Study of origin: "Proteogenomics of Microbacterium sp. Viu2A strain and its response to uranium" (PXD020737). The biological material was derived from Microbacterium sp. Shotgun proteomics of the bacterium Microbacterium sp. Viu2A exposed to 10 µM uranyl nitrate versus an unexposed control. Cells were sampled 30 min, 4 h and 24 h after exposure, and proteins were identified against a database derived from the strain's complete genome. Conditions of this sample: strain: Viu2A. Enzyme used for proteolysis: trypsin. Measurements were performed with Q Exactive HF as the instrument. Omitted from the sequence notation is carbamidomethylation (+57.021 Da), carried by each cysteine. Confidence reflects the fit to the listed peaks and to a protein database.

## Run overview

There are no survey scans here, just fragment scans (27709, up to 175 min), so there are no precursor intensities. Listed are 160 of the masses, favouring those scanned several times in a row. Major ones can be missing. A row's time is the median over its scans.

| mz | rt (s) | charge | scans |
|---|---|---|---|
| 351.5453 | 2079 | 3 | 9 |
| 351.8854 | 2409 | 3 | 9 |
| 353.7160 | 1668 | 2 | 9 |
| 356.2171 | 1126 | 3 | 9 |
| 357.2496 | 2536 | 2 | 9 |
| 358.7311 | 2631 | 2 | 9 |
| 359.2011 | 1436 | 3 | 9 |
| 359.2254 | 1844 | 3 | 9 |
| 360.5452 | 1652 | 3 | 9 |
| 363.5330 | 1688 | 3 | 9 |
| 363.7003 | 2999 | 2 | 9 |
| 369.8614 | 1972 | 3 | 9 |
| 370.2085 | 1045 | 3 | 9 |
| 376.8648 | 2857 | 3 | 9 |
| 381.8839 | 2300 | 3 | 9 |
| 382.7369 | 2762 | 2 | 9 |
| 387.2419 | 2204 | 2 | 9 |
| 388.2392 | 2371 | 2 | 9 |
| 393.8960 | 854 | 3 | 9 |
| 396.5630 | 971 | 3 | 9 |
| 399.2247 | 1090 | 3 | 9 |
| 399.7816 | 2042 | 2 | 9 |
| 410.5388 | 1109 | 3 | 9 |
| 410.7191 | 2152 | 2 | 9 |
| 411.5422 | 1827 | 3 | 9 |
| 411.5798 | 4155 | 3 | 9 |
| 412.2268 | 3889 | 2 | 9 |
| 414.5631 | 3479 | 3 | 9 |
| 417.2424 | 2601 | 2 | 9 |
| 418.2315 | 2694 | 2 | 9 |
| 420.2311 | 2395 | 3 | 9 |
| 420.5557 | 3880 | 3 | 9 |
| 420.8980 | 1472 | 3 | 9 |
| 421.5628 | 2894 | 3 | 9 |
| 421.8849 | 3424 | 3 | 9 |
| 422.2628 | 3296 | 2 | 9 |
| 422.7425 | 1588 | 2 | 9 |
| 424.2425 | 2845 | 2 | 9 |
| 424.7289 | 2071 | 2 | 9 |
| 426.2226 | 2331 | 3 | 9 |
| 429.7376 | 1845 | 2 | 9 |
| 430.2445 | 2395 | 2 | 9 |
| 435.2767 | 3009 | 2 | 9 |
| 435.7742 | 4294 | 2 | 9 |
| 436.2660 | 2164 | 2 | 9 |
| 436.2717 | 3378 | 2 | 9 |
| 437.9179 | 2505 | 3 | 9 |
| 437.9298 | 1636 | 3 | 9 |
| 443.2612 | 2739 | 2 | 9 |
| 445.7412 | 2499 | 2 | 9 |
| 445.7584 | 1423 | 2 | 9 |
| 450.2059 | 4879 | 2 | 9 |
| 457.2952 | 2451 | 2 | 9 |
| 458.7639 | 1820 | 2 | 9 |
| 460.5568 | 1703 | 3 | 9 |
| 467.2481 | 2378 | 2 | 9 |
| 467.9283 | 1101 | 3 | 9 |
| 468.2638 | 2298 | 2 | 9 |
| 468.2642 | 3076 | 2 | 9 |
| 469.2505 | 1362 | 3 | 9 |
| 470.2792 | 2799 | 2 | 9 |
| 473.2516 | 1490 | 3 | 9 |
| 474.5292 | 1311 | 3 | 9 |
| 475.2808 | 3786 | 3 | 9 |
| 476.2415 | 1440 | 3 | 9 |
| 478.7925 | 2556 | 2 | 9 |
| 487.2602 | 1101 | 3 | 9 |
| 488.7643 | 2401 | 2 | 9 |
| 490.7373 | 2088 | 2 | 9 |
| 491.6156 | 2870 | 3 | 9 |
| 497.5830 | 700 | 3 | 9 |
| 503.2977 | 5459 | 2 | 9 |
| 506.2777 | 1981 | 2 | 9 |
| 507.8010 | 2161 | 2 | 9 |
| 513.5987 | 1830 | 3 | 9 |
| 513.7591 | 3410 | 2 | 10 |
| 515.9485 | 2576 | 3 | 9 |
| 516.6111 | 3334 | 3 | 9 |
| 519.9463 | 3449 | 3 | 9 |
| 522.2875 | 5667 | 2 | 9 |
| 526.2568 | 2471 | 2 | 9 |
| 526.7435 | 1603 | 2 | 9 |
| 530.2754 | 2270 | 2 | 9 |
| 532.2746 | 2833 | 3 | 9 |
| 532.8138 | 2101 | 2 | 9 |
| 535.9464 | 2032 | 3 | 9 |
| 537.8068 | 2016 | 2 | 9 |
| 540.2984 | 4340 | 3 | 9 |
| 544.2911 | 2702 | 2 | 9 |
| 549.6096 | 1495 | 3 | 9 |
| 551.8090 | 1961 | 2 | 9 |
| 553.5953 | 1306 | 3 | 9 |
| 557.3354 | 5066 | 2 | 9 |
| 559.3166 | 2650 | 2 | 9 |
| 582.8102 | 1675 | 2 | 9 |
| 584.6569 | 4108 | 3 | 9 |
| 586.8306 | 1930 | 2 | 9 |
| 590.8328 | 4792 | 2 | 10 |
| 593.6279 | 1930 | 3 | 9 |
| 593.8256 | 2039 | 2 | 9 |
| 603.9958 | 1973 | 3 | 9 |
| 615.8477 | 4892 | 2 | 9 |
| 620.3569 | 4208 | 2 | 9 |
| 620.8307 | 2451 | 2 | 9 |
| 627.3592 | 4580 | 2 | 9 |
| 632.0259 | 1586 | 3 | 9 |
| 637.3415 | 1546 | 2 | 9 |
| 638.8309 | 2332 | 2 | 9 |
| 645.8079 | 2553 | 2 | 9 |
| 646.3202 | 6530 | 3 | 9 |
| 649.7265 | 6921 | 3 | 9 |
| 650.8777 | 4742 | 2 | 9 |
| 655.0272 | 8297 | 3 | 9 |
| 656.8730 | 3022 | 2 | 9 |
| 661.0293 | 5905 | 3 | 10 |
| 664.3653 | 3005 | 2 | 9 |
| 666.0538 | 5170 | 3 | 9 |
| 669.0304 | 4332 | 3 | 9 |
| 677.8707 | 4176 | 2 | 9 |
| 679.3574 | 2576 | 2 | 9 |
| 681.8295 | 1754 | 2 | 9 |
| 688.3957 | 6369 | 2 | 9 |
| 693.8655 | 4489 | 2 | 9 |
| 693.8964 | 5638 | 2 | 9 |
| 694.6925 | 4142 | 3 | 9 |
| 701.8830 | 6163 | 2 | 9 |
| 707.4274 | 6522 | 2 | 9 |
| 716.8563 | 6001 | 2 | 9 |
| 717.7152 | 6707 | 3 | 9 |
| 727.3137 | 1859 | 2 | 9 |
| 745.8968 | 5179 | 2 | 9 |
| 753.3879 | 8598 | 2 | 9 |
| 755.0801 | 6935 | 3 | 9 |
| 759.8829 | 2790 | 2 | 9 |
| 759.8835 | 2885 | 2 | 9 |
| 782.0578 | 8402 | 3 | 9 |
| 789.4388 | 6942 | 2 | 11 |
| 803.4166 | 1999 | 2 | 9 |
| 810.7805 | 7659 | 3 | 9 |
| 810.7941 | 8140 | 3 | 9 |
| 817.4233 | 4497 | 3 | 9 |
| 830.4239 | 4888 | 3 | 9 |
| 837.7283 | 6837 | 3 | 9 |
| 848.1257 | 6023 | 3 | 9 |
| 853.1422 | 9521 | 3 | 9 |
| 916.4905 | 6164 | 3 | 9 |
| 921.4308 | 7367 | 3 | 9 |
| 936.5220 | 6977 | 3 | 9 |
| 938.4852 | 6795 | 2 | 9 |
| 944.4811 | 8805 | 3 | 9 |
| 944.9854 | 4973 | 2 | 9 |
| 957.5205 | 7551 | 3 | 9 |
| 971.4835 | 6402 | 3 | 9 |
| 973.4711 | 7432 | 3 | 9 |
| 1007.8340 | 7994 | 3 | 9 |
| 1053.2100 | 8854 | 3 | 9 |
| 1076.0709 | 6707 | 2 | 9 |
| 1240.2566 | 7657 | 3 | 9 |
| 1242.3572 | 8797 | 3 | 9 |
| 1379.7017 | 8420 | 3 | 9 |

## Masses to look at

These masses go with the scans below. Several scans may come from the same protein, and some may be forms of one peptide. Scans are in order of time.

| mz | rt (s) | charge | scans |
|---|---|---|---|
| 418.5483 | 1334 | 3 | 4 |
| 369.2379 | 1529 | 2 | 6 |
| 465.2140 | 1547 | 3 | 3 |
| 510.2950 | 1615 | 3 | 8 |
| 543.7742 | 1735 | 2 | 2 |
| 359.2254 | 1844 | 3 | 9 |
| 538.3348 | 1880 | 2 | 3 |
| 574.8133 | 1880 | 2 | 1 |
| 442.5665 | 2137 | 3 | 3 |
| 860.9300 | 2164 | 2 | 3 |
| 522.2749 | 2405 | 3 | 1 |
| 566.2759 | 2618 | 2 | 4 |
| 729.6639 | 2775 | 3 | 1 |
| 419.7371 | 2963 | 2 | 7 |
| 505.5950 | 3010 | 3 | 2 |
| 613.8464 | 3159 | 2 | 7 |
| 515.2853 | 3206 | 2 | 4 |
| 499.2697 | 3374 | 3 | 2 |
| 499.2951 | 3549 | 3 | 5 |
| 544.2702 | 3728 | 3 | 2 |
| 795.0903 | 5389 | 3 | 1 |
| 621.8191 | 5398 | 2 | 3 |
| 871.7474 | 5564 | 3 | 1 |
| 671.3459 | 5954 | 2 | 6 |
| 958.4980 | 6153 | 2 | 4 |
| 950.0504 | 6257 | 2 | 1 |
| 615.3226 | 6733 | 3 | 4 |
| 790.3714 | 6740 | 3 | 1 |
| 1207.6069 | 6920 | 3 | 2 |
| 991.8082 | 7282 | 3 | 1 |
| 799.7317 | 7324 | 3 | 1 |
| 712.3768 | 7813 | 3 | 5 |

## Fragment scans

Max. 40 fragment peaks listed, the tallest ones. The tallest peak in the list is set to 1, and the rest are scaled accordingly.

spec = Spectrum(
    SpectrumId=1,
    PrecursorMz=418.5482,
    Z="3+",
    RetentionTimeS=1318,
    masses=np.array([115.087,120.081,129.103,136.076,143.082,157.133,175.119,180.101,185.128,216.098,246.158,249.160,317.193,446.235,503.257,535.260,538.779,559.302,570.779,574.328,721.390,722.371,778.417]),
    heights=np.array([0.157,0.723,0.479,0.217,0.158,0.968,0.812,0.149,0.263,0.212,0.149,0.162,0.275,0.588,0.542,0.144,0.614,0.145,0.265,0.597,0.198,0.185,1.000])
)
Possible peptides:
#1 IAGSM(+15.99)GFKEAAR (high, 99%)
From: Elongation factor G (fusA, A0A4Y4B0X9, Microbacterium maritypicum)
Peak labels: int(AA-CO) = 115.087; immonium F = 120.081; int(AA) = 143.082; a2 = 157.133; y1 = 175.119; b2 = 185.128; int(AGS) = 216.098; y2 = 246.158; y3 = 317.193; y4 = 446.235; y10-CH4SO²⁺ = 503.257; y10²⁺ = 535.260; y11-CH4SO²⁺ = 538.779; y11²⁺ = 570.779; y5 = 574.328; y6 = 721.390; y7 = 778.417

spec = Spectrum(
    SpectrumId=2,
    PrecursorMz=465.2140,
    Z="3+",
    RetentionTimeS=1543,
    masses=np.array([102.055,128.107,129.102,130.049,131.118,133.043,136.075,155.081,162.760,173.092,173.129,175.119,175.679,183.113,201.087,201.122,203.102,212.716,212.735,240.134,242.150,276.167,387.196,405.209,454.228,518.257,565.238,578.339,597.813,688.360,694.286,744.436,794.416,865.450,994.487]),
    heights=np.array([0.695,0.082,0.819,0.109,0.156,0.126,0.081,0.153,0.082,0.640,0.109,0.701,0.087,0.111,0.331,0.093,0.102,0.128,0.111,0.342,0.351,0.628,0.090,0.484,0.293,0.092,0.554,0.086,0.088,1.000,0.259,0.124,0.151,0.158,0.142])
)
Possible peptides:
#1 EKVDLDECETR (high, 99%)
From: Uncharacterized protein (NMQ05_03870, A0ACD4B8X1, Microbacterium maritypicum)
Peak labels: a1 = 102.055; immonium C(cam) = 133.043; y1 = 175.119; b2-H2O = 240.134; y2 = 276.167; y3-H2O = 387.196; y3 = 405.209; b4-H2O = 454.228; y4 = 565.238; y5 = 694.286

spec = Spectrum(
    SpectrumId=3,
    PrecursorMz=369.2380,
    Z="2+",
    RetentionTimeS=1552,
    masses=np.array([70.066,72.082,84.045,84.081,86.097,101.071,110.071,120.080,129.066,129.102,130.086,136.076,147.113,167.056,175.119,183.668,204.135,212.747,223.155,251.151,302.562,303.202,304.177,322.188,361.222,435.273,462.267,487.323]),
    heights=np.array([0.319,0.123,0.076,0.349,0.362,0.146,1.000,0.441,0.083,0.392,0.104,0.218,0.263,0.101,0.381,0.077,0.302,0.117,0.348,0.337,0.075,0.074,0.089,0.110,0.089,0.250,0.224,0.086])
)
Possible peptides:
#1 HIALVGK (high, 99%)
From: Probable cytosol aminopeptidase (pepA, A0AAJ5VE59, Microbacterium maritypicum)
Peak labels: immonium V = 72.082; immonium K-NH3 = 84.081; immonium L/I = 86.097; immonium H = 110.071; y1-H2O = 129.102; y1-NH3 = 130.086; y1 = 147.113; y2 = 204.135; a2 = 223.155; b2 = 251.151; y3 = 303.202; b3-H2O = 304.177; b3 = 322.188; b4 = 435.273; y5 = 487.323

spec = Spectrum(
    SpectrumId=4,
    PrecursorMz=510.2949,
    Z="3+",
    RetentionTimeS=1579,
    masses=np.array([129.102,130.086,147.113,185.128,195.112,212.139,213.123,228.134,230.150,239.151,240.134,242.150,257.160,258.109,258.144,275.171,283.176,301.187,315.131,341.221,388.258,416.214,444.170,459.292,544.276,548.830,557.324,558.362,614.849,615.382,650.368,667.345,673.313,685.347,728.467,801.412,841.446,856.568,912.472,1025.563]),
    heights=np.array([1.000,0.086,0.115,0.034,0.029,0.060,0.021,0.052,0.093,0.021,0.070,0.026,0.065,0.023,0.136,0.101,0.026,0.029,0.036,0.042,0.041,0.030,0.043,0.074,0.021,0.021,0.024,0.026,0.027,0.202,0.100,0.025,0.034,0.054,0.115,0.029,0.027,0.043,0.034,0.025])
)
Possible peptides:
#1 TKADQEKLGVAIQK (high, 99%)
From: Elongation factor G (fusA, A0A4Y4B0X9, Microbacterium maritypicum)
Peak labels: y1-H2O = 129.102; y1-NH3 = 130.086; y1 = 147.113; int(AI) = 185.128; b2-H2O = 212.139; b2-NH3 = 213.123; int(GVA) = 228.134; b2 = 230.150; int(IQ) = 242.150; y2-H2O = 257.160; int(QE) = 258.109; y2-NH3 = 258.144; y2 = 275.171; b3-H2O = 283.176; b3 = 301.187; int(ADQ) = 315.131; int(LGVA) = 341.221; y3 = 388.258; b4 = 416.214; int(ADQE) = 444.170; y4 = 459.292; b5 = 544.276; y10-NH3²⁺ = 548.830; y5 = 558.362; y11²⁺ = 614.849; y6 = 615.382; y12²⁺ = 650.368; b6 = 673.313; y7 = 728.467; b7 = 801.412; y8 = 856.568

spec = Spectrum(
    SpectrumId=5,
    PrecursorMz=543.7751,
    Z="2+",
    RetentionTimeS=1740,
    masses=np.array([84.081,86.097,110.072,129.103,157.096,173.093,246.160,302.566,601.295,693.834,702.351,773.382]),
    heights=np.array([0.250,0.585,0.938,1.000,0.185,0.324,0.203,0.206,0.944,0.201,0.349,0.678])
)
Possible peptides:
#1 EAIATPEEAR (fairly high, 90%)
From: Helix-turn-helix domain-containing protein (NMQ05_12465, A0ACD4B2Q4, Microbacterium maritypicum)
Peak labels: immonium L/I = 86.097; a2 = 173.093; y2 = 246.160; y5 = 601.295; y6 = 702.351; y7 = 773.382

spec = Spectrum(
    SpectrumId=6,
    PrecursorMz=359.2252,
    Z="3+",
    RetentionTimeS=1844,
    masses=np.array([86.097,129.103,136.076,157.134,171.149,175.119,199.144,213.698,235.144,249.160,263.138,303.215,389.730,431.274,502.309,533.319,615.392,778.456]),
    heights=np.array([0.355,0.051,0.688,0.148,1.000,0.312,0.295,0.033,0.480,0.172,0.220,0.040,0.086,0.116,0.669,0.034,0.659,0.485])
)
Possible peptides:
#1 VVVYIAQKR (high, 99%)
From: DNA-directed RNA polymerase subunit beta (rpoB, A0AAD3X169, Microbacterium maritypicum)
Peak labels: immonium L/I = 86.097; immonium Y = 136.076; a2 = 171.149; y1 = 175.119; b2 = 199.144; int(VY-CO) = 235.144; int(VY) = 263.138; y2 = 303.215; y6²⁺ = 389.730; y3 = 431.274; y4 = 502.309; y5 = 615.392; y6 = 778.456

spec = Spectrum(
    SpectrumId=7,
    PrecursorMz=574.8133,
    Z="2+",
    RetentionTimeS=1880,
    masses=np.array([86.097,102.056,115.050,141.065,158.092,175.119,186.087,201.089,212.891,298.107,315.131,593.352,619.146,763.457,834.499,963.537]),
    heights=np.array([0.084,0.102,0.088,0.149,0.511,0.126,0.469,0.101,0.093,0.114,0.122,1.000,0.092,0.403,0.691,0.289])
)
Possible peptides:
#1 NAEAGIPAHIR (high, 99%)
From: Polyphosphate kinase (ppk, A0AAJ5V9S4, Microbacterium maritypicum)
Peak labels: immonium L/I = 86.097; immonium E = 102.056; a2 = 158.092; y1 = 175.119; b2 = 186.087; int(AE) = 201.089; b3-NH3 = 298.107; b3 = 315.131; y5 = 593.352; y7 = 763.457; y8 = 834.499; y9 = 963.537

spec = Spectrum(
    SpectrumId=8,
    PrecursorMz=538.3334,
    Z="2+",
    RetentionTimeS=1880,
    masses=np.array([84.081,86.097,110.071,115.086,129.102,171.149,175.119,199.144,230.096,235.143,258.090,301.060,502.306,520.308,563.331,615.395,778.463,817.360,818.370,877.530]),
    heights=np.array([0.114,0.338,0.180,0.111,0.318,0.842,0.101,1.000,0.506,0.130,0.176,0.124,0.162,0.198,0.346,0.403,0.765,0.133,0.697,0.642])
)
The same neutral mass as scan 6, in a different charge state. The peaks in common include that scan's b2, y1, y4, y5 and y6.
Possible peptides:
#1 VVVYIAQKR (high, 99%)
From: DNA-directed RNA polymerase subunit beta (rpoB, A0AAD3X169, Microbacterium maritypicum)
Peak labels: immonium K-NH3 = 84.081; immonium L/I = 86.097; a2 = 171.149; y1 = 175.119; b2 = 199.144; y4 = 502.306; y5 = 615.395; y6 = 778.463; y7 = 877.530

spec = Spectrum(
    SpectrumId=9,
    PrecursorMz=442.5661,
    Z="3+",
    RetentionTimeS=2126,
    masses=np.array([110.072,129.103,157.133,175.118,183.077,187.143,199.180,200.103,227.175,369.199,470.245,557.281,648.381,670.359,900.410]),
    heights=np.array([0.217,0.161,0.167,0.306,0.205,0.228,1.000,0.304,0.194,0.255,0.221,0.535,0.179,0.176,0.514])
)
Possible peptides:
#1 LLAQDDLSTGHR (high, 99%)
From: Uncharacterized protein (NMQ05_14275, A0ACD4B3S5, Microbacterium maritypicum)
Peak labels: immonium H = 110.072; y1 = 175.118; a2 = 199.180; int(AQ) = 200.103; b2 = 227.175; y3 = 369.199; y4 = 470.245; y5 = 557.281; y6 = 670.359; y8 = 900.410

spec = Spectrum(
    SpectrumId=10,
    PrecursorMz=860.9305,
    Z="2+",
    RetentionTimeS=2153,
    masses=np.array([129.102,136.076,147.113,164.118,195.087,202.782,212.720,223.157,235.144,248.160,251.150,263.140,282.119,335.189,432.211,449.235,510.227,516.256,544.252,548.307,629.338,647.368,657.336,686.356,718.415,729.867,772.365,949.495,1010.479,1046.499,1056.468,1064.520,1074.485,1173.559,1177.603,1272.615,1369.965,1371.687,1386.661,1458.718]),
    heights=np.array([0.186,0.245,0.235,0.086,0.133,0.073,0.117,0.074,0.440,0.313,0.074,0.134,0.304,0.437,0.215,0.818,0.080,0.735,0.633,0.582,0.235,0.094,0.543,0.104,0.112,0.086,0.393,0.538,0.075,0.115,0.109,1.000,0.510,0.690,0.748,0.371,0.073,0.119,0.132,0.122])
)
Possible peptides:
#1 VYSGHLDSGSAVVNSTK (high, 99%)
From: Elongation factor G (fusA, A0A4Y4B0X9, Microbacterium maritypicum)
Peak labels: y1-H2O = 129.102; immonium Y = 136.076; y1 = 147.113; int(GH) = 195.087; int(HL-CO) = 223.157; a2 = 235.144; y2 = 248.160; int(HL) = 251.150; b2 = 263.140; int(SGH) = 282.119; y3 = 335.189; y4-NH3 = 432.211; y4 = 449.235; a5 = 516.256; b5 = 544.252; y5 = 548.307; a6 = 629.338; y6 = 647.368; b6 = 657.336; y14²⁺ = 686.356; y7 = 718.415; y15²⁺ = 729.867; b7 = 772.365; y10 = 949.495; y11-H2O = 1046.499; b11-H2O = 1056.468; y11 = 1064.520; b11 = 1074.485; b12 = 1173.559; y12 = 1177.603; b13 = 1272.615; y14 = 1371.687; b14 = 1386.661; y15 = 1458.718

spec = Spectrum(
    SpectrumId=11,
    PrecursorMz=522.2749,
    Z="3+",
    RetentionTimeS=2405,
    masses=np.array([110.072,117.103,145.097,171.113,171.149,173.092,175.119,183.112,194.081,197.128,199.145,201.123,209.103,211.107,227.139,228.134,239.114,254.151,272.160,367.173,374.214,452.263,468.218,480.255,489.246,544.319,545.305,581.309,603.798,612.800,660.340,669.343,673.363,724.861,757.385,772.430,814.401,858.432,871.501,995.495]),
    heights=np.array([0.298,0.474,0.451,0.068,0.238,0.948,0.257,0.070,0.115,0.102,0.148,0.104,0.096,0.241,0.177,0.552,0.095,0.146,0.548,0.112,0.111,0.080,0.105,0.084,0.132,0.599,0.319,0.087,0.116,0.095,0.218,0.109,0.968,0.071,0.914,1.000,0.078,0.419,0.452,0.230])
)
Possible peptides:
#1 VQLSAAHTPDQIER (high, 99%)
From: 2-amino-3-ketobutyrate coenzyme A ligase (kbl, A0AAD3X5W5, Microbacterium maritypicum)
Peak labels: immonium H = 110.072; y1 = 175.119; b2-NH3 = 211.107; b2 = 228.134; int(SAAH) = 367.173; y8-H2O²⁺ = 489.246; y4 = 545.305; y11-H2O²⁺ = 603.798; y11²⁺ = 612.800; y12²⁺ = 669.343; y13-NH3²⁺ = 724.861; y6 = 757.385; y7 = 858.432; y8 = 995.495
Another precursor seems to contribute: TAVVEGLAQR (2+), giving b2 = 173.092; b3 = 272.160; y3 = 374.214; y5 = 544.319; y6 = 673.363; y7 = 772.430; y8 = 871.501

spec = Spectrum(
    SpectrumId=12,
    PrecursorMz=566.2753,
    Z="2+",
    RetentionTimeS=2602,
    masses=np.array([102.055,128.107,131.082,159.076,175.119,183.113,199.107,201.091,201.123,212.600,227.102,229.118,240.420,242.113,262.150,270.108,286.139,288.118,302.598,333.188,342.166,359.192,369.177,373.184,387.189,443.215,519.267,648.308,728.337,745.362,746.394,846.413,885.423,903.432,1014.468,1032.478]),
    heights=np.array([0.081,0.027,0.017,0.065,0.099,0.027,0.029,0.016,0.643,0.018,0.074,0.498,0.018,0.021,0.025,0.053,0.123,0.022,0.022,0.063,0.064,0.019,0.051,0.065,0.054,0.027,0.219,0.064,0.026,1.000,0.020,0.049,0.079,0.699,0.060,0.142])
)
Possible peptides:
#1 VEGTPEWASR (high, 99%)
From: DNA-directed RNA polymerase subunit beta (rpoB, A0AAD3X169, Microbacterium maritypicum)
Peak labels: immonium E = 102.055; int(GT-CO) = 131.082; int(GT) = 159.076; y1 = 175.119; int(TP) = 199.107; a2 = 201.123; int(PE) = 227.102; b2 = 229.118; y2 = 262.150; int(EGT-H2O) = 270.108; b3 = 286.139; int(EGT) = 288.118; y3 = 333.188; a4 = 359.192; b4-H2O = 369.177; y6²⁺ = 373.184; b4 = 387.189; y8-H2O²⁺ = 443.215; y4 = 519.267; y5 = 648.308; y6-NH3 = 728.337; y6 = 745.362; y7 = 846.413; y8-H2O = 885.423; y8 = 903.432; y9-H2O = 1014.468; y9 = 1032.478

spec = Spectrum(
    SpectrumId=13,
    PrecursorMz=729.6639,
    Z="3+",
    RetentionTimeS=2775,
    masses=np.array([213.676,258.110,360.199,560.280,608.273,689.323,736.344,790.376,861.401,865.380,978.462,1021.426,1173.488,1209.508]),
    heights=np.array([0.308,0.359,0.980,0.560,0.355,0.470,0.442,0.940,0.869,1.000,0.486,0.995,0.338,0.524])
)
Possible peptides:
#1 GAHAAAEQELSTCATEAEGQR (high, 99%)
From: Uncharacterized protein (NMQ05_03870, A0ACD4B8X1, Microbacterium maritypicum)
Peak labels: int(EQ) = 258.110; y3 = 360.199; y5 = 560.280; b7 = 608.273; y6 = 689.323; b8 = 736.344; y7 = 790.376; y8 = 861.401; b9 = 865.380; b10 = 978.462; y9 = 1021.426; y11 = 1209.508

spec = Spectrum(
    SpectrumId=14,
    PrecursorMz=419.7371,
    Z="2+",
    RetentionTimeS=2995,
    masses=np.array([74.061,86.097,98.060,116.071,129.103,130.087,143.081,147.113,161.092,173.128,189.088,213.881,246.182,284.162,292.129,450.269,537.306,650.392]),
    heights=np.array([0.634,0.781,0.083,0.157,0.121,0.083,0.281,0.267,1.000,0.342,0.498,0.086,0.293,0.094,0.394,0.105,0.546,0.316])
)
Possible peptides:
#1 TSLSGFVK (medium, 75%)
#2 TSISGFVK (very low, 25%)
The sequence fits with Ile and with Leu.
From: Cytochrome bc1 complex cytochrome b subunit (F6W70_10200, A0AAD3X5L8, Microbacterium maritypicum)
Peak labels (first sequence): a1 = 74.061; immonium L/I = 86.097; y1-H2O = 129.103; y1-NH3 = 130.087; y1 = 147.113; a2 = 161.092; b2 = 189.088; y2 = 246.182; b3-H2O = 284.162; int(SGF) = 292.129; y4 = 450.269; y5 = 537.306; y6 = 650.392

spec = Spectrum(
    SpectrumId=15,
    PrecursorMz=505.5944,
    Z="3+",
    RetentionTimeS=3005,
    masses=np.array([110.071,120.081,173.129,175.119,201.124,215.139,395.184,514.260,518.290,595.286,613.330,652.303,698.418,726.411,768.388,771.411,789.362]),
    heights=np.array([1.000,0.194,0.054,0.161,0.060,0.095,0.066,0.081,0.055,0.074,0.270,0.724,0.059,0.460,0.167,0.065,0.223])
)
Possible peptides:
#1 DREIVLHGFESGR (high, 99%)
From: Cytochrome bc1 complex cytochrome b subunit (F6W70_10200, A0AAD3X5L8, Microbacterium maritypicum)
Peak labels: immonium H = 110.071; immonium F = 120.081; y1 = 175.119; y7²⁺ = 395.184; b4 = 514.260; y5 = 595.286; b5 = 613.330; y6 = 652.303; a6 = 698.418; b6 = 726.411; y7 = 789.362

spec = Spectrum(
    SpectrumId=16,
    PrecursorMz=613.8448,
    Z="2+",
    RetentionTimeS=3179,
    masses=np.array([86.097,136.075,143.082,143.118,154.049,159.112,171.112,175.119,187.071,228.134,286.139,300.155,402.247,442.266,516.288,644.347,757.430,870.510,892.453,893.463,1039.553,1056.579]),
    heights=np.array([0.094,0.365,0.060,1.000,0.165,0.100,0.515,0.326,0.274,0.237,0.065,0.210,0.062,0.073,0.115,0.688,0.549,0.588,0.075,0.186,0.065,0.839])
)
Possible peptides:
#1 AVGELIQNQVR (high, 99%)
From: DNA-directed RNA polymerase subunit beta (rpoB, A0AAD3X169, Microbacterium maritypicum)
Peak labels: immonium L/I = 86.097; a2 = 143.118; b2 = 171.112; y1 = 175.119; int(GE) = 187.071; b3 = 228.134; int(VGE) = 286.139; int(GEL) = 300.155; y3 = 402.247; y4 = 516.288; y5 = 644.347; y6 = 757.430; y7 = 870.510; y9-NH3 = 1039.553; y9 = 1056.579

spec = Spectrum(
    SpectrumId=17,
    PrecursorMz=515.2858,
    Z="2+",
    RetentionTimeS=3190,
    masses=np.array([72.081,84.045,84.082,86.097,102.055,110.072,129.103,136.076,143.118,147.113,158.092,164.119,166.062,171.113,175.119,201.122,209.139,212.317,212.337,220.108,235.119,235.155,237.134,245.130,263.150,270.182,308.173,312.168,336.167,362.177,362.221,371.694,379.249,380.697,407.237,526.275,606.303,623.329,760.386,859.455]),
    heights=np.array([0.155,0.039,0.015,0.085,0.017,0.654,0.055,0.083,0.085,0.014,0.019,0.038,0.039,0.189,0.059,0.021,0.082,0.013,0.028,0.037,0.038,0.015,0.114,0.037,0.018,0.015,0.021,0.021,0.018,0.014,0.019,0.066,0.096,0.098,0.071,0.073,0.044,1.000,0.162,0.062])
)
Possible peptides:
#1 VAVHPFFGR (high, 99%)
From: Elongation factor G (fusA, A0A4Y4B0X9, Microbacterium maritypicum)
Peak labels: immonium V = 72.081; immonium H = 110.072; a2 = 143.118; y1-NH3 = 158.092; b2 = 171.113; y1 = 175.119; int(VH-CO) = 209.139; int(HP) = 235.119; int(VH) = 237.134; int(PF) = 245.130; b3 = 270.182; int(AVH) = 308.173; y5²⁺ = 312.168; y3-NH3 = 362.177; y6²⁺ = 380.697; b4 = 407.237; y4 = 526.275; y5-NH3 = 606.303; y5 = 623.329; y6 = 760.386; y7 = 859.455

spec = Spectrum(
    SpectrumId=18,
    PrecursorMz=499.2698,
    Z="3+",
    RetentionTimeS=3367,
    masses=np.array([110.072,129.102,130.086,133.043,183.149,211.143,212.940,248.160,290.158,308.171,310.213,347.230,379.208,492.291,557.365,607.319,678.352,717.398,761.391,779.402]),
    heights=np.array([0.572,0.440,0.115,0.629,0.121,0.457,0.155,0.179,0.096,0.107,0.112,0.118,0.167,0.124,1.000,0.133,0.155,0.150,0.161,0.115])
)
Possible peptides:
#1 GLHAIDATCPLVTK (high, 99%)
From: 4-hydroxy-3-methylbut-2-enyl diphosphate reductase (NMQ05_12080, A0ACD4B2R6, Microbacterium maritypicum)
Peak labels: immonium H = 110.072; y1-H2O = 129.102; y1-NH3 = 130.086; immonium C(cam) = 133.043; int(PL-CO) = 183.149; int(PL) = 211.143; y2 = 248.160; b3-H2O = 290.158; b3 = 308.171; int(PLV) = 310.213; y3 = 347.230; b4 = 379.208; b5 = 492.291; y5 = 557.365; b6 = 607.319; b7 = 678.352; y6 = 717.398; b8-H2O = 761.391; b8 = 779.402

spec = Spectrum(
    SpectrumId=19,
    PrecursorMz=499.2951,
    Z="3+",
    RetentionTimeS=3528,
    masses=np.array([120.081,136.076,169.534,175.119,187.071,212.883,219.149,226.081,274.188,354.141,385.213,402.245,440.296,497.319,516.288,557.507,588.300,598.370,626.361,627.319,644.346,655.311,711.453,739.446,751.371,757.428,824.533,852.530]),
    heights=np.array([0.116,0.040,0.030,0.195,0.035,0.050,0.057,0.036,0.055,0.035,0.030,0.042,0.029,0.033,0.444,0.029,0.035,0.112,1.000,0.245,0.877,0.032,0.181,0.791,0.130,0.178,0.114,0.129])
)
Compared with scan 16, the neutral mass is about 269.19 Da heavier. Shared peaks include scan 16's y1, y3, y4, y5 and y6. Shifted by that mass: scan 16's b2 to 440.296 (b4 here), b3 to 497.319 (b5 here).
Possible peptides:
#1 IRAVGELIQNQVR (high, 99%)
From: DNA-directed RNA polymerase subunit beta (rpoB, A0AAD3X169, Microbacterium maritypicum)
Peak labels: y1 = 175.119; int(GE) = 187.071; y2 = 274.188; y3 = 402.245; b4 = 440.296; b5 = 497.319; y4 = 516.288; a6 = 598.370; b6 = 626.361; y5-NH3 = 627.319; y5 = 644.346; a7 = 711.453; b7 = 739.446; y6 = 757.428; a8 = 824.533; b8 = 852.530

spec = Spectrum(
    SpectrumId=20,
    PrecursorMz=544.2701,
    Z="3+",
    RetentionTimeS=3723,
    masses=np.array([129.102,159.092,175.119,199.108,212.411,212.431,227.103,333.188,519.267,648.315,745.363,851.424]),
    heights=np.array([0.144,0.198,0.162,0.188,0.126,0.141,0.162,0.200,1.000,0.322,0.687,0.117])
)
Against scan 12, the neutral mass is about 499.25 Da heavier. Recurring here: scan 12's y1, y3, y4, y5 and y6.
Possible peptides:
#1 QGWKVEGTPEWASR (fairly high, 90%)
From: DNA-directed RNA polymerase subunit beta (rpoB, A0AAD3X169, Microbacterium maritypicum)
Peak labels: immonium W = 159.092; y1 = 175.119; int(TP) = 199.108; int(PE) = 227.103; y3 = 333.188; y4 = 519.267; y5 = 648.315; y6 = 745.363

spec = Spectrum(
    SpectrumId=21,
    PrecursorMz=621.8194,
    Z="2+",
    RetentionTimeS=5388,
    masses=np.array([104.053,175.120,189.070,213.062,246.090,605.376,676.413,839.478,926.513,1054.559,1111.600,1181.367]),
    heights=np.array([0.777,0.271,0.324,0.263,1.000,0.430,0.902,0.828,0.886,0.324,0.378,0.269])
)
Possible peptides:
#1 MGGASYAGLFLR (high, 99%)
From: Probable cytosol aminopeptidase (pepA, A0AAJ5VE59, Microbacterium maritypicum)
Peak labels: immonium M = 104.053; y1 = 175.120; b2 = 189.070; b3 = 246.090; y5 = 605.376; y6 = 676.413; y7 = 839.478; y8 = 926.513; y10 = 1054.559; y11 = 1111.600

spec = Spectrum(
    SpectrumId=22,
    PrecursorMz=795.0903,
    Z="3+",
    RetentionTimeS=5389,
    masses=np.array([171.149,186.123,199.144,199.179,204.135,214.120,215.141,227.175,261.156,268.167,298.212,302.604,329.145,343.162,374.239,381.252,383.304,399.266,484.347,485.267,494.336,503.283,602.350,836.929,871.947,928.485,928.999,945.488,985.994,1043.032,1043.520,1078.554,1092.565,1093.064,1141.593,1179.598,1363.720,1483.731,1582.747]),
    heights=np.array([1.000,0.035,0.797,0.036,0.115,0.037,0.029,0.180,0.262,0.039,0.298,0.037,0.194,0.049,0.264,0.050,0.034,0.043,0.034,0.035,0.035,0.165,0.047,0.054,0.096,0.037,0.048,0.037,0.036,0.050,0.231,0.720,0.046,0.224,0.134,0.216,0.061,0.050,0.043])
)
Possible peptides: unknown

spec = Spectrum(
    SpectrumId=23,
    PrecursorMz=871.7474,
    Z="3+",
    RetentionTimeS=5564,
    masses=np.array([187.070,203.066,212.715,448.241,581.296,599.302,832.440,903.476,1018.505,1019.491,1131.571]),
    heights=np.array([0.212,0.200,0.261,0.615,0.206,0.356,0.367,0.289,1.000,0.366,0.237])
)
Possible peptides:
#1 SDSPLVGTGM(+15.99)EGYTAIDAGDVITAEK (fairly high, 90%)
From: DNA-directed RNA polymerase subunit beta (rpoB, A0AAD3X169, Microbacterium maritypicum)
Peak labels: int(EG) = 187.070; b2 = 203.066; y4 = 448.241; b6-H2O = 581.296; b6 = 599.302; y8 = 832.440; y9 = 903.476; y10 = 1018.505

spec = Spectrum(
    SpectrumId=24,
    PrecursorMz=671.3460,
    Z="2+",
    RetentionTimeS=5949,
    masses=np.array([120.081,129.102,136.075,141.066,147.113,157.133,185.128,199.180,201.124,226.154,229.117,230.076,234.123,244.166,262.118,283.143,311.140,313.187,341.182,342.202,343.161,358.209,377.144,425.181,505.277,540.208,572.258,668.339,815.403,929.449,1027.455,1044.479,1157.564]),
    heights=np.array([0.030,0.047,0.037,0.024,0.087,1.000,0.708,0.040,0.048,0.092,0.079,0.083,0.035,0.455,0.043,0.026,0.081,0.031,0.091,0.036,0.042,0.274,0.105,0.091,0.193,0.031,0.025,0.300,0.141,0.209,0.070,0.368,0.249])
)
Possible peptides:
#1 ALLDNFYFNPK (high, 99%)
From: DNA-directed RNA polymerase subunit beta (rpoB, A0AAD3X169, Microbacterium maritypicum)
Peak labels: immonium F = 120.081; y1-H2O = 129.102; immonium Y = 136.075; y1 = 147.113; a2 = 157.133; b2 = 185.128; int(LD-CO) = 201.124; y2-H2O = 226.154; int(LD) = 229.117; int(DN) = 230.076; int(NF-CO) = 234.123; y2 = 244.166; int(NF) = 262.118; int(FY-CO) = 283.143; int(FY) = 311.140; y3-NH3 = 341.182; int(LLD) = 342.202; int(LDN) = 343.161; y3 = 358.209; int(DNF) = 377.144; int(NFY) = 425.181; y4 = 505.277; int(DNFY) = 540.208; y5 = 668.339; y6 = 815.403; y7 = 929.449; y8-NH3 = 1027.455; y8 = 1044.479; y9 = 1157.564

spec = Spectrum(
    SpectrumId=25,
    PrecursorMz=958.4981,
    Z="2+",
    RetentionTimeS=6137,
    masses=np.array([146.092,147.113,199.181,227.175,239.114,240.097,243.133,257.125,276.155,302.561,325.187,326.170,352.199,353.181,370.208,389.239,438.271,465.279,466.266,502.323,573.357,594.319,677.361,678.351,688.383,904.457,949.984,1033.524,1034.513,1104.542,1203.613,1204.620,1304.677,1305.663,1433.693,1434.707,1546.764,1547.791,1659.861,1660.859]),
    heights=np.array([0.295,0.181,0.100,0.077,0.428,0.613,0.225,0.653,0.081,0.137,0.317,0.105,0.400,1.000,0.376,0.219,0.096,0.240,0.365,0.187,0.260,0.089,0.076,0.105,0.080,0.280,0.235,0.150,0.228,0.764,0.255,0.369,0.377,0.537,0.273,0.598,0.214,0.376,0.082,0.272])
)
Possible peptides:
#1 QQLLETVAETDDALLEK (high, 99%)
From: Elongation factor G (fusA, A0A4Y4B0X9, Microbacterium maritypicum)
Peak labels: y1 = 147.113; int(LL-CO) = 199.181; int(LL) = 227.175; b2-H2O = 239.114; b2-NH3 = 240.097; int(LE) = 243.133; b2 = 257.125; y2 = 276.155; b3-H2O = 352.199; b3-NH3 = 353.181; b3 = 370.208; y3 = 389.239; b4-H2O = 465.279; b4-NH3 = 466.266; y4 = 502.323; y5 = 573.357; b5-H2O = 594.319; y6 = 688.383; y8 = 904.457; prec-NH3²⁺ = 949.984; y9 = 1033.524; y10 = 1104.542; y11 = 1203.613; y11 iso1 = 1204.620; y12 = 1304.677; y13 = 1433.693; y14 = 1546.764; y15 = 1659.861

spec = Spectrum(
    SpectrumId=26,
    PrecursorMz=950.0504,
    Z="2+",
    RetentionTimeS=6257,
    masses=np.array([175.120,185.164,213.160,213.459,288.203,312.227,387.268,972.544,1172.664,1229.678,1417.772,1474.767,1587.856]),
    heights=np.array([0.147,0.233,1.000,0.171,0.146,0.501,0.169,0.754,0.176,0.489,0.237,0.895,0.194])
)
Possible peptides:
#1 VIVLGSTGSIGTQALDVIR (high, 99%)
From: 1-deoxy-D-xylulose-5-phosphate reductoisomerase (dxr, A0ACD4B1V4, Microbacterium maritypicum)
Peak labels: y1 = 175.120; a2 = 185.164; b2 = 213.160; y2 = 288.203; b3 = 312.227; y3 = 387.268; y9 = 972.544; y11 = 1172.664; y12 = 1229.678; y14 = 1417.772; y15 = 1474.767; y16 = 1587.856

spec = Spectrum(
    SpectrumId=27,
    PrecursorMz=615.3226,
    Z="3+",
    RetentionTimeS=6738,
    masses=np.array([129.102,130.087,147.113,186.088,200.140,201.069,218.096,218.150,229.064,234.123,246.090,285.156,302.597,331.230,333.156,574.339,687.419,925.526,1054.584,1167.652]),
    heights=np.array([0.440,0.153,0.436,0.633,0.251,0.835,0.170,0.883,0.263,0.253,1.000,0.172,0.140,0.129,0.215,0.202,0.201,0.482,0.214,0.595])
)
Possible peptides:
#1 MNFGQVLETHLGWIAK (high, 99%)
From: DNA-directed RNA polymerase subunit beta (rpoB, A0AAD3X169, Microbacterium maritypicum)
Peak labels: y1-H2O = 129.102; y1-NH3 = 130.087; y1 = 147.113; int(GQ) = 186.088; y2-H2O = 200.140; a2 = 218.096; y2 = 218.150; b2-NH3 = 229.064; b2 = 246.090; int(GQV) = 285.156; int(FGQ) = 333.156; y5 = 574.339; y6 = 687.419; y8 = 925.526; y10 = 1167.652

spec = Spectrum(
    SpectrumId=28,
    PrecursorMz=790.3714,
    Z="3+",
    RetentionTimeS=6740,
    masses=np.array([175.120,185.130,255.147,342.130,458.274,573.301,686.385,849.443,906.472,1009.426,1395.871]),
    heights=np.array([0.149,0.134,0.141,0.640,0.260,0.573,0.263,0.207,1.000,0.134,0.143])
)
Possible peptides:
#1 GGSGEVDM(+15.99)FLPEDIGYIDVSPR (fairly high, 90%)
From: DNA-directed RNA polymerase subunit beta (rpoB, A0AAD3X169, Microbacterium maritypicum)
Peak labels: y1 = 175.120; y2-NH3 = 255.147; int(PED) = 342.130; y4 = 458.274; y5 = 573.301; y6 = 686.385; y7 = 849.443; y8 = 906.472; b10 = 1009.426

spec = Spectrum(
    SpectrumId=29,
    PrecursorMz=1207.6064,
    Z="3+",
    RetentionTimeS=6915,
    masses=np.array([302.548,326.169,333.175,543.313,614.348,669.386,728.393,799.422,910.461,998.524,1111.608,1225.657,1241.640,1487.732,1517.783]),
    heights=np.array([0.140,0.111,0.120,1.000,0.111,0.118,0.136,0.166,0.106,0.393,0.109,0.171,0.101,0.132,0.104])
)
Possible peptides:
#1 KVEGGVVTDQIDYLTASEEVDFNIAQANAPLDAK (fairly high, 90%)
From: DNA-directed RNA polymerase subunit beta (rpoB, A0AAD3X169, Microbacterium maritypicum)
Peak labels: int(PLD) = 326.169; y3 = 333.175; y5 = 543.313; y6 = 614.348; b7 = 669.386; y7 = 728.393; y8 = 799.422; y9-NH3 = 910.461; y10 = 998.524; y11 = 1111.608; y12 = 1225.657; b12 = 1241.640; y14 = 1487.732; b14 = 1517.783

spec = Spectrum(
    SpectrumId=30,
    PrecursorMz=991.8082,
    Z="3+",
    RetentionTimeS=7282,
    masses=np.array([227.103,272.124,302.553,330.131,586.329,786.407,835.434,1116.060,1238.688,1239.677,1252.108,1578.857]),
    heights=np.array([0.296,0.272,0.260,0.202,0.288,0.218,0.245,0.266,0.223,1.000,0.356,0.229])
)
Possible peptides:
#1 VGDAEEAAELFGDVLQREEEAEVPAGSR (low, 60%)
From: Uncharacterized protein (NMQ05_14275, A0ACD4B3S5, Microbacterium maritypicum), if the peptide is right
Peak labels: b3 = 272.124; int(AEE) = 330.131; y6 = 586.329; y8 = 786.407; y15²⁺ = 835.434; y20²⁺ = 1116.060

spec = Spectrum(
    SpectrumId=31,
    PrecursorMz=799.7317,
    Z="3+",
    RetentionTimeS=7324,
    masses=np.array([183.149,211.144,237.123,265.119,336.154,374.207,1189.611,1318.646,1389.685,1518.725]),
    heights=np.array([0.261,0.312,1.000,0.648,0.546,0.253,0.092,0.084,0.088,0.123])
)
Possible peptides:
#1 TYAAPLYVEAEFMNHLTGEIK (fairly high, 90%)
From: DNA-directed RNA polymerase subunit beta (rpoB, A0AAD3X169, Microbacterium maritypicum)
Peak labels: int(PL-CO) = 183.149; int(PL) = 211.144; a2 = 237.123; b2 = 265.119; b3 = 336.154; int(PLY) = 374.207; y10 = 1189.611; y11 = 1318.646; y12 = 1389.685; y13 = 1518.725

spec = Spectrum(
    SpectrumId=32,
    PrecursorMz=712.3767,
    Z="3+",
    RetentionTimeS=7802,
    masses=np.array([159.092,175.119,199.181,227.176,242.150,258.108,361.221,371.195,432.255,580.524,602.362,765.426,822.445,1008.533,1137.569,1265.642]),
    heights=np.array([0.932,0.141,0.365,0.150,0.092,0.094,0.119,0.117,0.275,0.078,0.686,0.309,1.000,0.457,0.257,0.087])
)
Possible peptides:
#1 ILDAATTALQEWGYGLASVR (high, 99%)
From: 2-amino-3-ketobutyrate coenzyme A ligase (kbl, A0AAD3X5W5, Microbacterium maritypicum)
Peak labels: immonium W = 159.092; y1 = 175.119; a2 = 199.181; b2 = 227.176; int(LQ) = 242.150; int(QE) = 258.108; y3 = 361.221; int(LQE) = 371.195; y4 = 432.255; y6 = 602.362; y7 = 765.426; y8 = 822.445; y9 = 1008.533; y10 = 1137.569; y11 = 1265.642

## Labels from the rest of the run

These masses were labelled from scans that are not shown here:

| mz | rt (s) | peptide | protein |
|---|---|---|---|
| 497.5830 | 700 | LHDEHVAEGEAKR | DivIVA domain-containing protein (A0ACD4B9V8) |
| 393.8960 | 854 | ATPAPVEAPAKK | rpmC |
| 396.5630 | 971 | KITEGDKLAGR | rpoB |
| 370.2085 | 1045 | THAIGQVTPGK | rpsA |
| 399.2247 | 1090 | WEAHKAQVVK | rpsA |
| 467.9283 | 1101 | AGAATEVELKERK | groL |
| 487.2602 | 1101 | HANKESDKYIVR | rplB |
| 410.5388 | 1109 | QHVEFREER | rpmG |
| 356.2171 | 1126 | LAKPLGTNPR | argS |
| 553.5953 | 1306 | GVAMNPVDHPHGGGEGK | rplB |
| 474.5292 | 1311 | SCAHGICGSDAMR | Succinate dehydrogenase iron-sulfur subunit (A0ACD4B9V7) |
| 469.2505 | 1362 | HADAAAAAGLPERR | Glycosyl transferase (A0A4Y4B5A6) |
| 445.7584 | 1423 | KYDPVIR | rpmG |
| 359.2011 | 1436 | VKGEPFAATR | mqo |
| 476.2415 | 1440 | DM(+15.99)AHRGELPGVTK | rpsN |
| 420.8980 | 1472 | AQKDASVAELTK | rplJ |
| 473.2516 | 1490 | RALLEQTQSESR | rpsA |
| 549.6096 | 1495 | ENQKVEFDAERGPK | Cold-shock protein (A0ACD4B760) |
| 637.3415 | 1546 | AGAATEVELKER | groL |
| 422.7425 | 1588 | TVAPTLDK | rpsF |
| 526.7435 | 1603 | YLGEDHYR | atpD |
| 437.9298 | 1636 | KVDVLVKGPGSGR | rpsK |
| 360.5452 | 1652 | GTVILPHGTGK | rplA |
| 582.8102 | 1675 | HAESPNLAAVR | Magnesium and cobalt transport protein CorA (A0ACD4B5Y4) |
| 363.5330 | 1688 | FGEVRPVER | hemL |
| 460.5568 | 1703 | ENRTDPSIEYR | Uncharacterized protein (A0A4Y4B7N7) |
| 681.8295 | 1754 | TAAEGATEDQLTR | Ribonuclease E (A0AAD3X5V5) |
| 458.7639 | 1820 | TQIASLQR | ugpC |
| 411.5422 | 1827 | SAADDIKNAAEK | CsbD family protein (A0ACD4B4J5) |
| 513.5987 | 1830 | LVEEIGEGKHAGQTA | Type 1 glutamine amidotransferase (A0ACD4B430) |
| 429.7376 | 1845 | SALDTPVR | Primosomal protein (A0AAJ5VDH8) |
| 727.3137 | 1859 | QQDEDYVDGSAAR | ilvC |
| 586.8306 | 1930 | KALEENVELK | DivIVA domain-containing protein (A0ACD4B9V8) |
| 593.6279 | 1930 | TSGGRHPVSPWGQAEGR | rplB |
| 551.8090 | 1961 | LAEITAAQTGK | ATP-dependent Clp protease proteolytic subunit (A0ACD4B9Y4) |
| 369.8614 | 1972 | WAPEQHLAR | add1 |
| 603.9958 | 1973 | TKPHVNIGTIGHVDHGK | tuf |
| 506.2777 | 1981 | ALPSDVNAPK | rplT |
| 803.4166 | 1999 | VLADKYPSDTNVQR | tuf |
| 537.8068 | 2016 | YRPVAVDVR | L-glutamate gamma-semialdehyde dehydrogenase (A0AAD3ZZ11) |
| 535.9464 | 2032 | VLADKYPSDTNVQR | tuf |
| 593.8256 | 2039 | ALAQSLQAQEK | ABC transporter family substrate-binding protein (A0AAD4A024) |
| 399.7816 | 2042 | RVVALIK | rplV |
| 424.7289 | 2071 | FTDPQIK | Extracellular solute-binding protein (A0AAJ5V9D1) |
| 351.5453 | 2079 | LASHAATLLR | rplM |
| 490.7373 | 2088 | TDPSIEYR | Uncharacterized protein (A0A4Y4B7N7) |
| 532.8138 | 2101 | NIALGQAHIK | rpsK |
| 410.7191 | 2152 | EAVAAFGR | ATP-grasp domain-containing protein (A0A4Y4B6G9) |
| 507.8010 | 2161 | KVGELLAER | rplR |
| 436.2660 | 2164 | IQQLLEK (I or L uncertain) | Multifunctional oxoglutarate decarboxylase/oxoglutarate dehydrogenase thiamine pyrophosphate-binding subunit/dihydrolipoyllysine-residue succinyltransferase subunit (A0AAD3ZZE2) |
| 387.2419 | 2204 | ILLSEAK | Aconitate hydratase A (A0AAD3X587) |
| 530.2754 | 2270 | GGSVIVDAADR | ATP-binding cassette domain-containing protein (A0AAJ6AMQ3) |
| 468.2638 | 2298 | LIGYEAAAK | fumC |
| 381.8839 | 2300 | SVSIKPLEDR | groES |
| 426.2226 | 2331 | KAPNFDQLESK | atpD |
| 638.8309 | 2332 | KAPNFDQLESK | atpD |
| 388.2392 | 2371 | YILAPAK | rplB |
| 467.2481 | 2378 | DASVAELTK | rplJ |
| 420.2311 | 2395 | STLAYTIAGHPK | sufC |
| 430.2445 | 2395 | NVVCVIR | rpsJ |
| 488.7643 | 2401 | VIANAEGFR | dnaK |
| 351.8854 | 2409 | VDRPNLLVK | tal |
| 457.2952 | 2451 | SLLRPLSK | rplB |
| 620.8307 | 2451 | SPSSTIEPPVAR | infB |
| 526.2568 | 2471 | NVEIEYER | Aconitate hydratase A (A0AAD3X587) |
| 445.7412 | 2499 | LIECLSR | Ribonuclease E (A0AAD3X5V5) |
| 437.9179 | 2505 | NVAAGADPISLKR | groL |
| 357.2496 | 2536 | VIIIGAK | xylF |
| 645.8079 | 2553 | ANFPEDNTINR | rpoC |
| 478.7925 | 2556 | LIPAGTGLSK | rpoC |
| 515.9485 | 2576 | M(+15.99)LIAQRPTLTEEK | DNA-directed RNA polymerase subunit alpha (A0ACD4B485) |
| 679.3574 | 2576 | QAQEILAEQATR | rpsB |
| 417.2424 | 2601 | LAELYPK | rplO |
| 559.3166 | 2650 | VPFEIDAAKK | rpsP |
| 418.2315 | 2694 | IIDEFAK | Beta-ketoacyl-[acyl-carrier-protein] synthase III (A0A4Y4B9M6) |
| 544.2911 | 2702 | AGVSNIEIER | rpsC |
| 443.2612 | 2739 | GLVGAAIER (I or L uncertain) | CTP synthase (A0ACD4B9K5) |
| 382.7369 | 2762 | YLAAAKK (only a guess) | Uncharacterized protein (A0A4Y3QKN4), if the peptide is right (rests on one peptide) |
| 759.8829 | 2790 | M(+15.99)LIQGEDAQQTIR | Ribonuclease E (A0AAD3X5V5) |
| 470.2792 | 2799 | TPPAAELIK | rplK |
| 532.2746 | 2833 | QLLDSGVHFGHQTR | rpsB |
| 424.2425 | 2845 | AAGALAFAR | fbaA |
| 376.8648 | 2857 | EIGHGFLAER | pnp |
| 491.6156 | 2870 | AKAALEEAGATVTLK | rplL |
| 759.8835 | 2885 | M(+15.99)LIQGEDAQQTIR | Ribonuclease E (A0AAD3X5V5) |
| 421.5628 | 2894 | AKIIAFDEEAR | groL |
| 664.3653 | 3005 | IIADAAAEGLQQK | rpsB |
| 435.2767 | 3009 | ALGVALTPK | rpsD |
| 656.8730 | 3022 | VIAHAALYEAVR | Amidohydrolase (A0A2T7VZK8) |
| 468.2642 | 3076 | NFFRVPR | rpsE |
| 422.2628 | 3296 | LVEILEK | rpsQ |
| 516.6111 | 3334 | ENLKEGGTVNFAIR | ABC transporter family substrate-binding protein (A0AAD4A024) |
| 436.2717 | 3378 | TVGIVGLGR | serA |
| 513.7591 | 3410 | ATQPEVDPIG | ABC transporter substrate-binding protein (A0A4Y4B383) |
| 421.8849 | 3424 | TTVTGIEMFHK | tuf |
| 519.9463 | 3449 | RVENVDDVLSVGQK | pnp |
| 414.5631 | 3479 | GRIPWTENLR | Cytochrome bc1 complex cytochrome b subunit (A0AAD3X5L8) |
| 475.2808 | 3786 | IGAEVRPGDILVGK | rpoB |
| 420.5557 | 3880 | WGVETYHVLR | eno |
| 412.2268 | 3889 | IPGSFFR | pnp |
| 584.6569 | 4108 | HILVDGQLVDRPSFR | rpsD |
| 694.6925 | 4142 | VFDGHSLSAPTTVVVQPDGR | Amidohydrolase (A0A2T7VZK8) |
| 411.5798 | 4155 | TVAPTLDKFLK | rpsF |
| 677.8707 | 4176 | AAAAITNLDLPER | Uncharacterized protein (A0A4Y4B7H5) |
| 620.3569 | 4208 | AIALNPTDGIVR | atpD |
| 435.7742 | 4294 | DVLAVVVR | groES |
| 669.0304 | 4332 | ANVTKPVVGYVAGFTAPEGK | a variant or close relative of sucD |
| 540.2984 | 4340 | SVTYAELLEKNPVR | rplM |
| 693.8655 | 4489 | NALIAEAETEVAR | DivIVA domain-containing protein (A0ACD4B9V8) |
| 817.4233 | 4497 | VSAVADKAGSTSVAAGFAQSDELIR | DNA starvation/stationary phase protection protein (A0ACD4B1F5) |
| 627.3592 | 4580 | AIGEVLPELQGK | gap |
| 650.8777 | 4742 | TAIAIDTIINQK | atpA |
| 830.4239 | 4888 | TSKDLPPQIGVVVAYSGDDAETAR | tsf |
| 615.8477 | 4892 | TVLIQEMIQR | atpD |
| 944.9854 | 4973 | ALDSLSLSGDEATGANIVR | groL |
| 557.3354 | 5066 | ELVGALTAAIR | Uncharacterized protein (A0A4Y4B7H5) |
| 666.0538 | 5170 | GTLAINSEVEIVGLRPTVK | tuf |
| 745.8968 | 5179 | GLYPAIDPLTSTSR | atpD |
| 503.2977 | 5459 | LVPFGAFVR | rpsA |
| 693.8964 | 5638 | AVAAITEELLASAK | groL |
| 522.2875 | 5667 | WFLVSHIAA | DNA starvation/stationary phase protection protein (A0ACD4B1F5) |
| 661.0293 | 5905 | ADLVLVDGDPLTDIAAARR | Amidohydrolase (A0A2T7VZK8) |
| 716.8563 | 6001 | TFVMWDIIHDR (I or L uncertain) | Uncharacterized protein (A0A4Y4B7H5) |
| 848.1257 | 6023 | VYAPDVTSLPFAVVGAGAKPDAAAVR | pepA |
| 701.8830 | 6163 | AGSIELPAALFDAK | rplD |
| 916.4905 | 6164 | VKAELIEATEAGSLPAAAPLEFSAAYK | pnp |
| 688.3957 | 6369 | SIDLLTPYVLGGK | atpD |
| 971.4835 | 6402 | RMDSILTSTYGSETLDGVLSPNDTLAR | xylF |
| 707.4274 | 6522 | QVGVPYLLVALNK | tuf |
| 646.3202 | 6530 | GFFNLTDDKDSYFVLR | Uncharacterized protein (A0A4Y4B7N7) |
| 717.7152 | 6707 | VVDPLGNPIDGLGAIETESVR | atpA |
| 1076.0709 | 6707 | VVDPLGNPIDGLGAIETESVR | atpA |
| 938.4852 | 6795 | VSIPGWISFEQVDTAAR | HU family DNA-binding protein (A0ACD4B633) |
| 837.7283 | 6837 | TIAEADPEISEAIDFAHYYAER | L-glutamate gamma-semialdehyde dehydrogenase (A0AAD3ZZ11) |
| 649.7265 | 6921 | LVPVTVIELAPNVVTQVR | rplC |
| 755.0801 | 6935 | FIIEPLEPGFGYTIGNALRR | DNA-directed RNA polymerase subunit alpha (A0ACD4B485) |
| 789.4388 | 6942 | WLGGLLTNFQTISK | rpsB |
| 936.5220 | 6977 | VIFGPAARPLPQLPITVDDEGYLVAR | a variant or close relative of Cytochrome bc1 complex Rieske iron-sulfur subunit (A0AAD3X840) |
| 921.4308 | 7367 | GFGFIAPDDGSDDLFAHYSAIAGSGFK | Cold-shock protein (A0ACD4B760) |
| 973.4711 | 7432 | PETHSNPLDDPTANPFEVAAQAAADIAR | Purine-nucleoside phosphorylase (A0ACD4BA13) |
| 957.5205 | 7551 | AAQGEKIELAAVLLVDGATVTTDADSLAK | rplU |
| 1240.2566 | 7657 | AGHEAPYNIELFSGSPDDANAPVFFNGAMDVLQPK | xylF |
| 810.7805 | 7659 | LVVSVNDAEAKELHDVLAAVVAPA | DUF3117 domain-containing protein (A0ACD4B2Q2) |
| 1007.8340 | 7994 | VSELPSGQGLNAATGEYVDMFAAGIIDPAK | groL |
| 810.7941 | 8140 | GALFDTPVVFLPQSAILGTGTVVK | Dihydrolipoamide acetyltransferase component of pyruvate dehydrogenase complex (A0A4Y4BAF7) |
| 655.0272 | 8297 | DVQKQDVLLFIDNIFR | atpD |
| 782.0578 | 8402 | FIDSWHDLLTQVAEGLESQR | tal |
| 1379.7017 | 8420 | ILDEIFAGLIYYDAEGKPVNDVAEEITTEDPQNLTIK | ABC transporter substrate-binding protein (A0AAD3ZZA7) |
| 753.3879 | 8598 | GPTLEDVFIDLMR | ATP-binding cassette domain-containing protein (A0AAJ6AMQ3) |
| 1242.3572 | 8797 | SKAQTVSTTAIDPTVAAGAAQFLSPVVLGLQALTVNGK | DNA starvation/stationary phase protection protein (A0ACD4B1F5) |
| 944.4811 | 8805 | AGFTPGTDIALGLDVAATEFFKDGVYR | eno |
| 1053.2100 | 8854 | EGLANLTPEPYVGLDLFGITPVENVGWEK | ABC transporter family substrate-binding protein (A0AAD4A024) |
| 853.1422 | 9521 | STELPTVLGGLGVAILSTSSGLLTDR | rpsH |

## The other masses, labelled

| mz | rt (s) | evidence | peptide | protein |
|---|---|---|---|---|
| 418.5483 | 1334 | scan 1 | IAGSM(+15.99)GFKEAAR | fusA |
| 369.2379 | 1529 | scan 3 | HIALVGK | pepA |
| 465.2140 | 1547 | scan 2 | EKVDLDECETR | Uncharacterized protein (A0ACD4B8X1) |
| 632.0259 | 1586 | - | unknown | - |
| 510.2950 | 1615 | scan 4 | TKADQEKLGVAIQK | fusA |
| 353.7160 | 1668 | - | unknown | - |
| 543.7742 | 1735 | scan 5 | EAIATPEEAR | Helix-turn-helix domain-containing protein (A0ACD4B2Q4) |
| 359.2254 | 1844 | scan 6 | VVVYIAQKR | rpoB |
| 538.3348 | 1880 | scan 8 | VVVYIAQKR | rpoB |
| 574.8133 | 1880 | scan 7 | NAEAGIPAHIR | ppk |
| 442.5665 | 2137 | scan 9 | LLAQDDLSTGHR | Uncharacterized protein (A0ACD4B3S5) |
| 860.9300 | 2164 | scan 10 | VYSGHLDSGSAVVNSTK | fusA |
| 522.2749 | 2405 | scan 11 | VQLSAAHTPDQIER | kbl |
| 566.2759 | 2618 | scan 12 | VEGTPEWASR | rpoB |
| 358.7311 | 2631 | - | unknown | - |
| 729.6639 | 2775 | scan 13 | GAHAAAEQELSTCATEAEGQR | Uncharacterized protein (A0ACD4B8X1) |
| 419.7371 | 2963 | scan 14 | TSLSGFVK (I or L uncertain) | Cytochrome bc1 complex cytochrome b subunit (A0AAD3X5L8) |
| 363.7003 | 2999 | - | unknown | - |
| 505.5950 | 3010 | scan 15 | DREIVLHGFESGR | Cytochrome bc1 complex cytochrome b subunit (A0AAD3X5L8) |
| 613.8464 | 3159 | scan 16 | AVGELIQNQVR | rpoB |
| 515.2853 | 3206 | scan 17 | VAVHPFFGR | fusA |
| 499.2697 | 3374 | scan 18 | GLHAIDATCPLVTK | 4-hydroxy-3-methylbut-2-enyl diphosphate reductase (A0ACD4B2R6) |
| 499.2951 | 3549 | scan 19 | IRAVGELIQNQVR | rpoB |
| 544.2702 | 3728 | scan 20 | QGWKVEGTPEWASR | rpoB |
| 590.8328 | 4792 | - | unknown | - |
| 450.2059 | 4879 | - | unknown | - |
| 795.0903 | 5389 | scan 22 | unknown | - |
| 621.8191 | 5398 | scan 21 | MGGASYAGLFLR | pepA |
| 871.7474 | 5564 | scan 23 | SDSPLVGTGM(+15.99)EGYTAIDAGDVITAEK | rpoB |
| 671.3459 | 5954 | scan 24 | ALLDNFYFNPK | rpoB |
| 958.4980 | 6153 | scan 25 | QQLLETVAETDDALLEK | fusA |
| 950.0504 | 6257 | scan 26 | VIVLGSTGSIGTQALDVIR | dxr |
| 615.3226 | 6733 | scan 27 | MNFGQVLETHLGWIAK | rpoB |
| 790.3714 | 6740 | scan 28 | GGSGEVDM(+15.99)FLPEDIGYIDVSPR | rpoB |
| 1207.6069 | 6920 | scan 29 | KVEGGVVTDQIDYLTASEEVDFNIAQANAPLDAK | rpoB |
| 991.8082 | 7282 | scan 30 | VGDAEEAAELFGDVLQREEEAEVPAGSR (uncertain) | Uncharacterized protein (A0ACD4B3S5), if the peptide is right |
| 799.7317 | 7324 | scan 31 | TYAAPLYVEAEFMNHLTGEIK | rpoB |
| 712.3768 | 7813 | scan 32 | ILDAATTALQEWGYGLASVR | kbl |

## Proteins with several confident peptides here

- Scans 1, 4, 10, 17 and 25: 5 peptides of Elongation factor G (fusA, A0A4Y4B0X9, Microbacterium maritypicum). These scans cover residues 220-236, 324-332, 338-354, 424-437 and 594-605 of its 704 residues.
- Scans 2 and 13: 2 peptides of Uncharacterized protein (NMQ05_03870, A0ACD4B8X1, Microbacterium maritypicum). These scans cover residues 14-24 and 88-108 of its 175 residues.
- Scans 3 and 21: 2 peptides of Probable cytosol aminopeptidase (pepA, A0AAJ5VE59, Microbacterium maritypicum). These scans cover residues 239-245 and 420-431 of its 490 residues.
- Scans 6, 8, 12, 16, 19, 20, 23, 24, 27, 28, 29 and 31: 11 peptides of DNA-directed RNA polymerase subunit beta (rpoB, A0AAD3X169, Microbacterium maritypicum). These scans cover residues 116-136, 282-292, 368-380, 508-541, 555-576, 613-638, 862-870 and 919-948 of its 1167 residues.
- Scans 11 and 32: 2 peptides of 2-amino-3-ketobutyrate coenzyme A ligase (kbl, A0AAD3X5W5, Microbacterium maritypicum). These scans cover residues 60-79 and 366-379 of its 392 residues.
- Scans 14 and 15: 2 peptides of Cytochrome bc1 complex cytochrome b subunit (F6W70_10200, A0AAD3X5L8, Microbacterium maritypicum). These scans cover residues 33-40 and 451-463 of its 603 residues.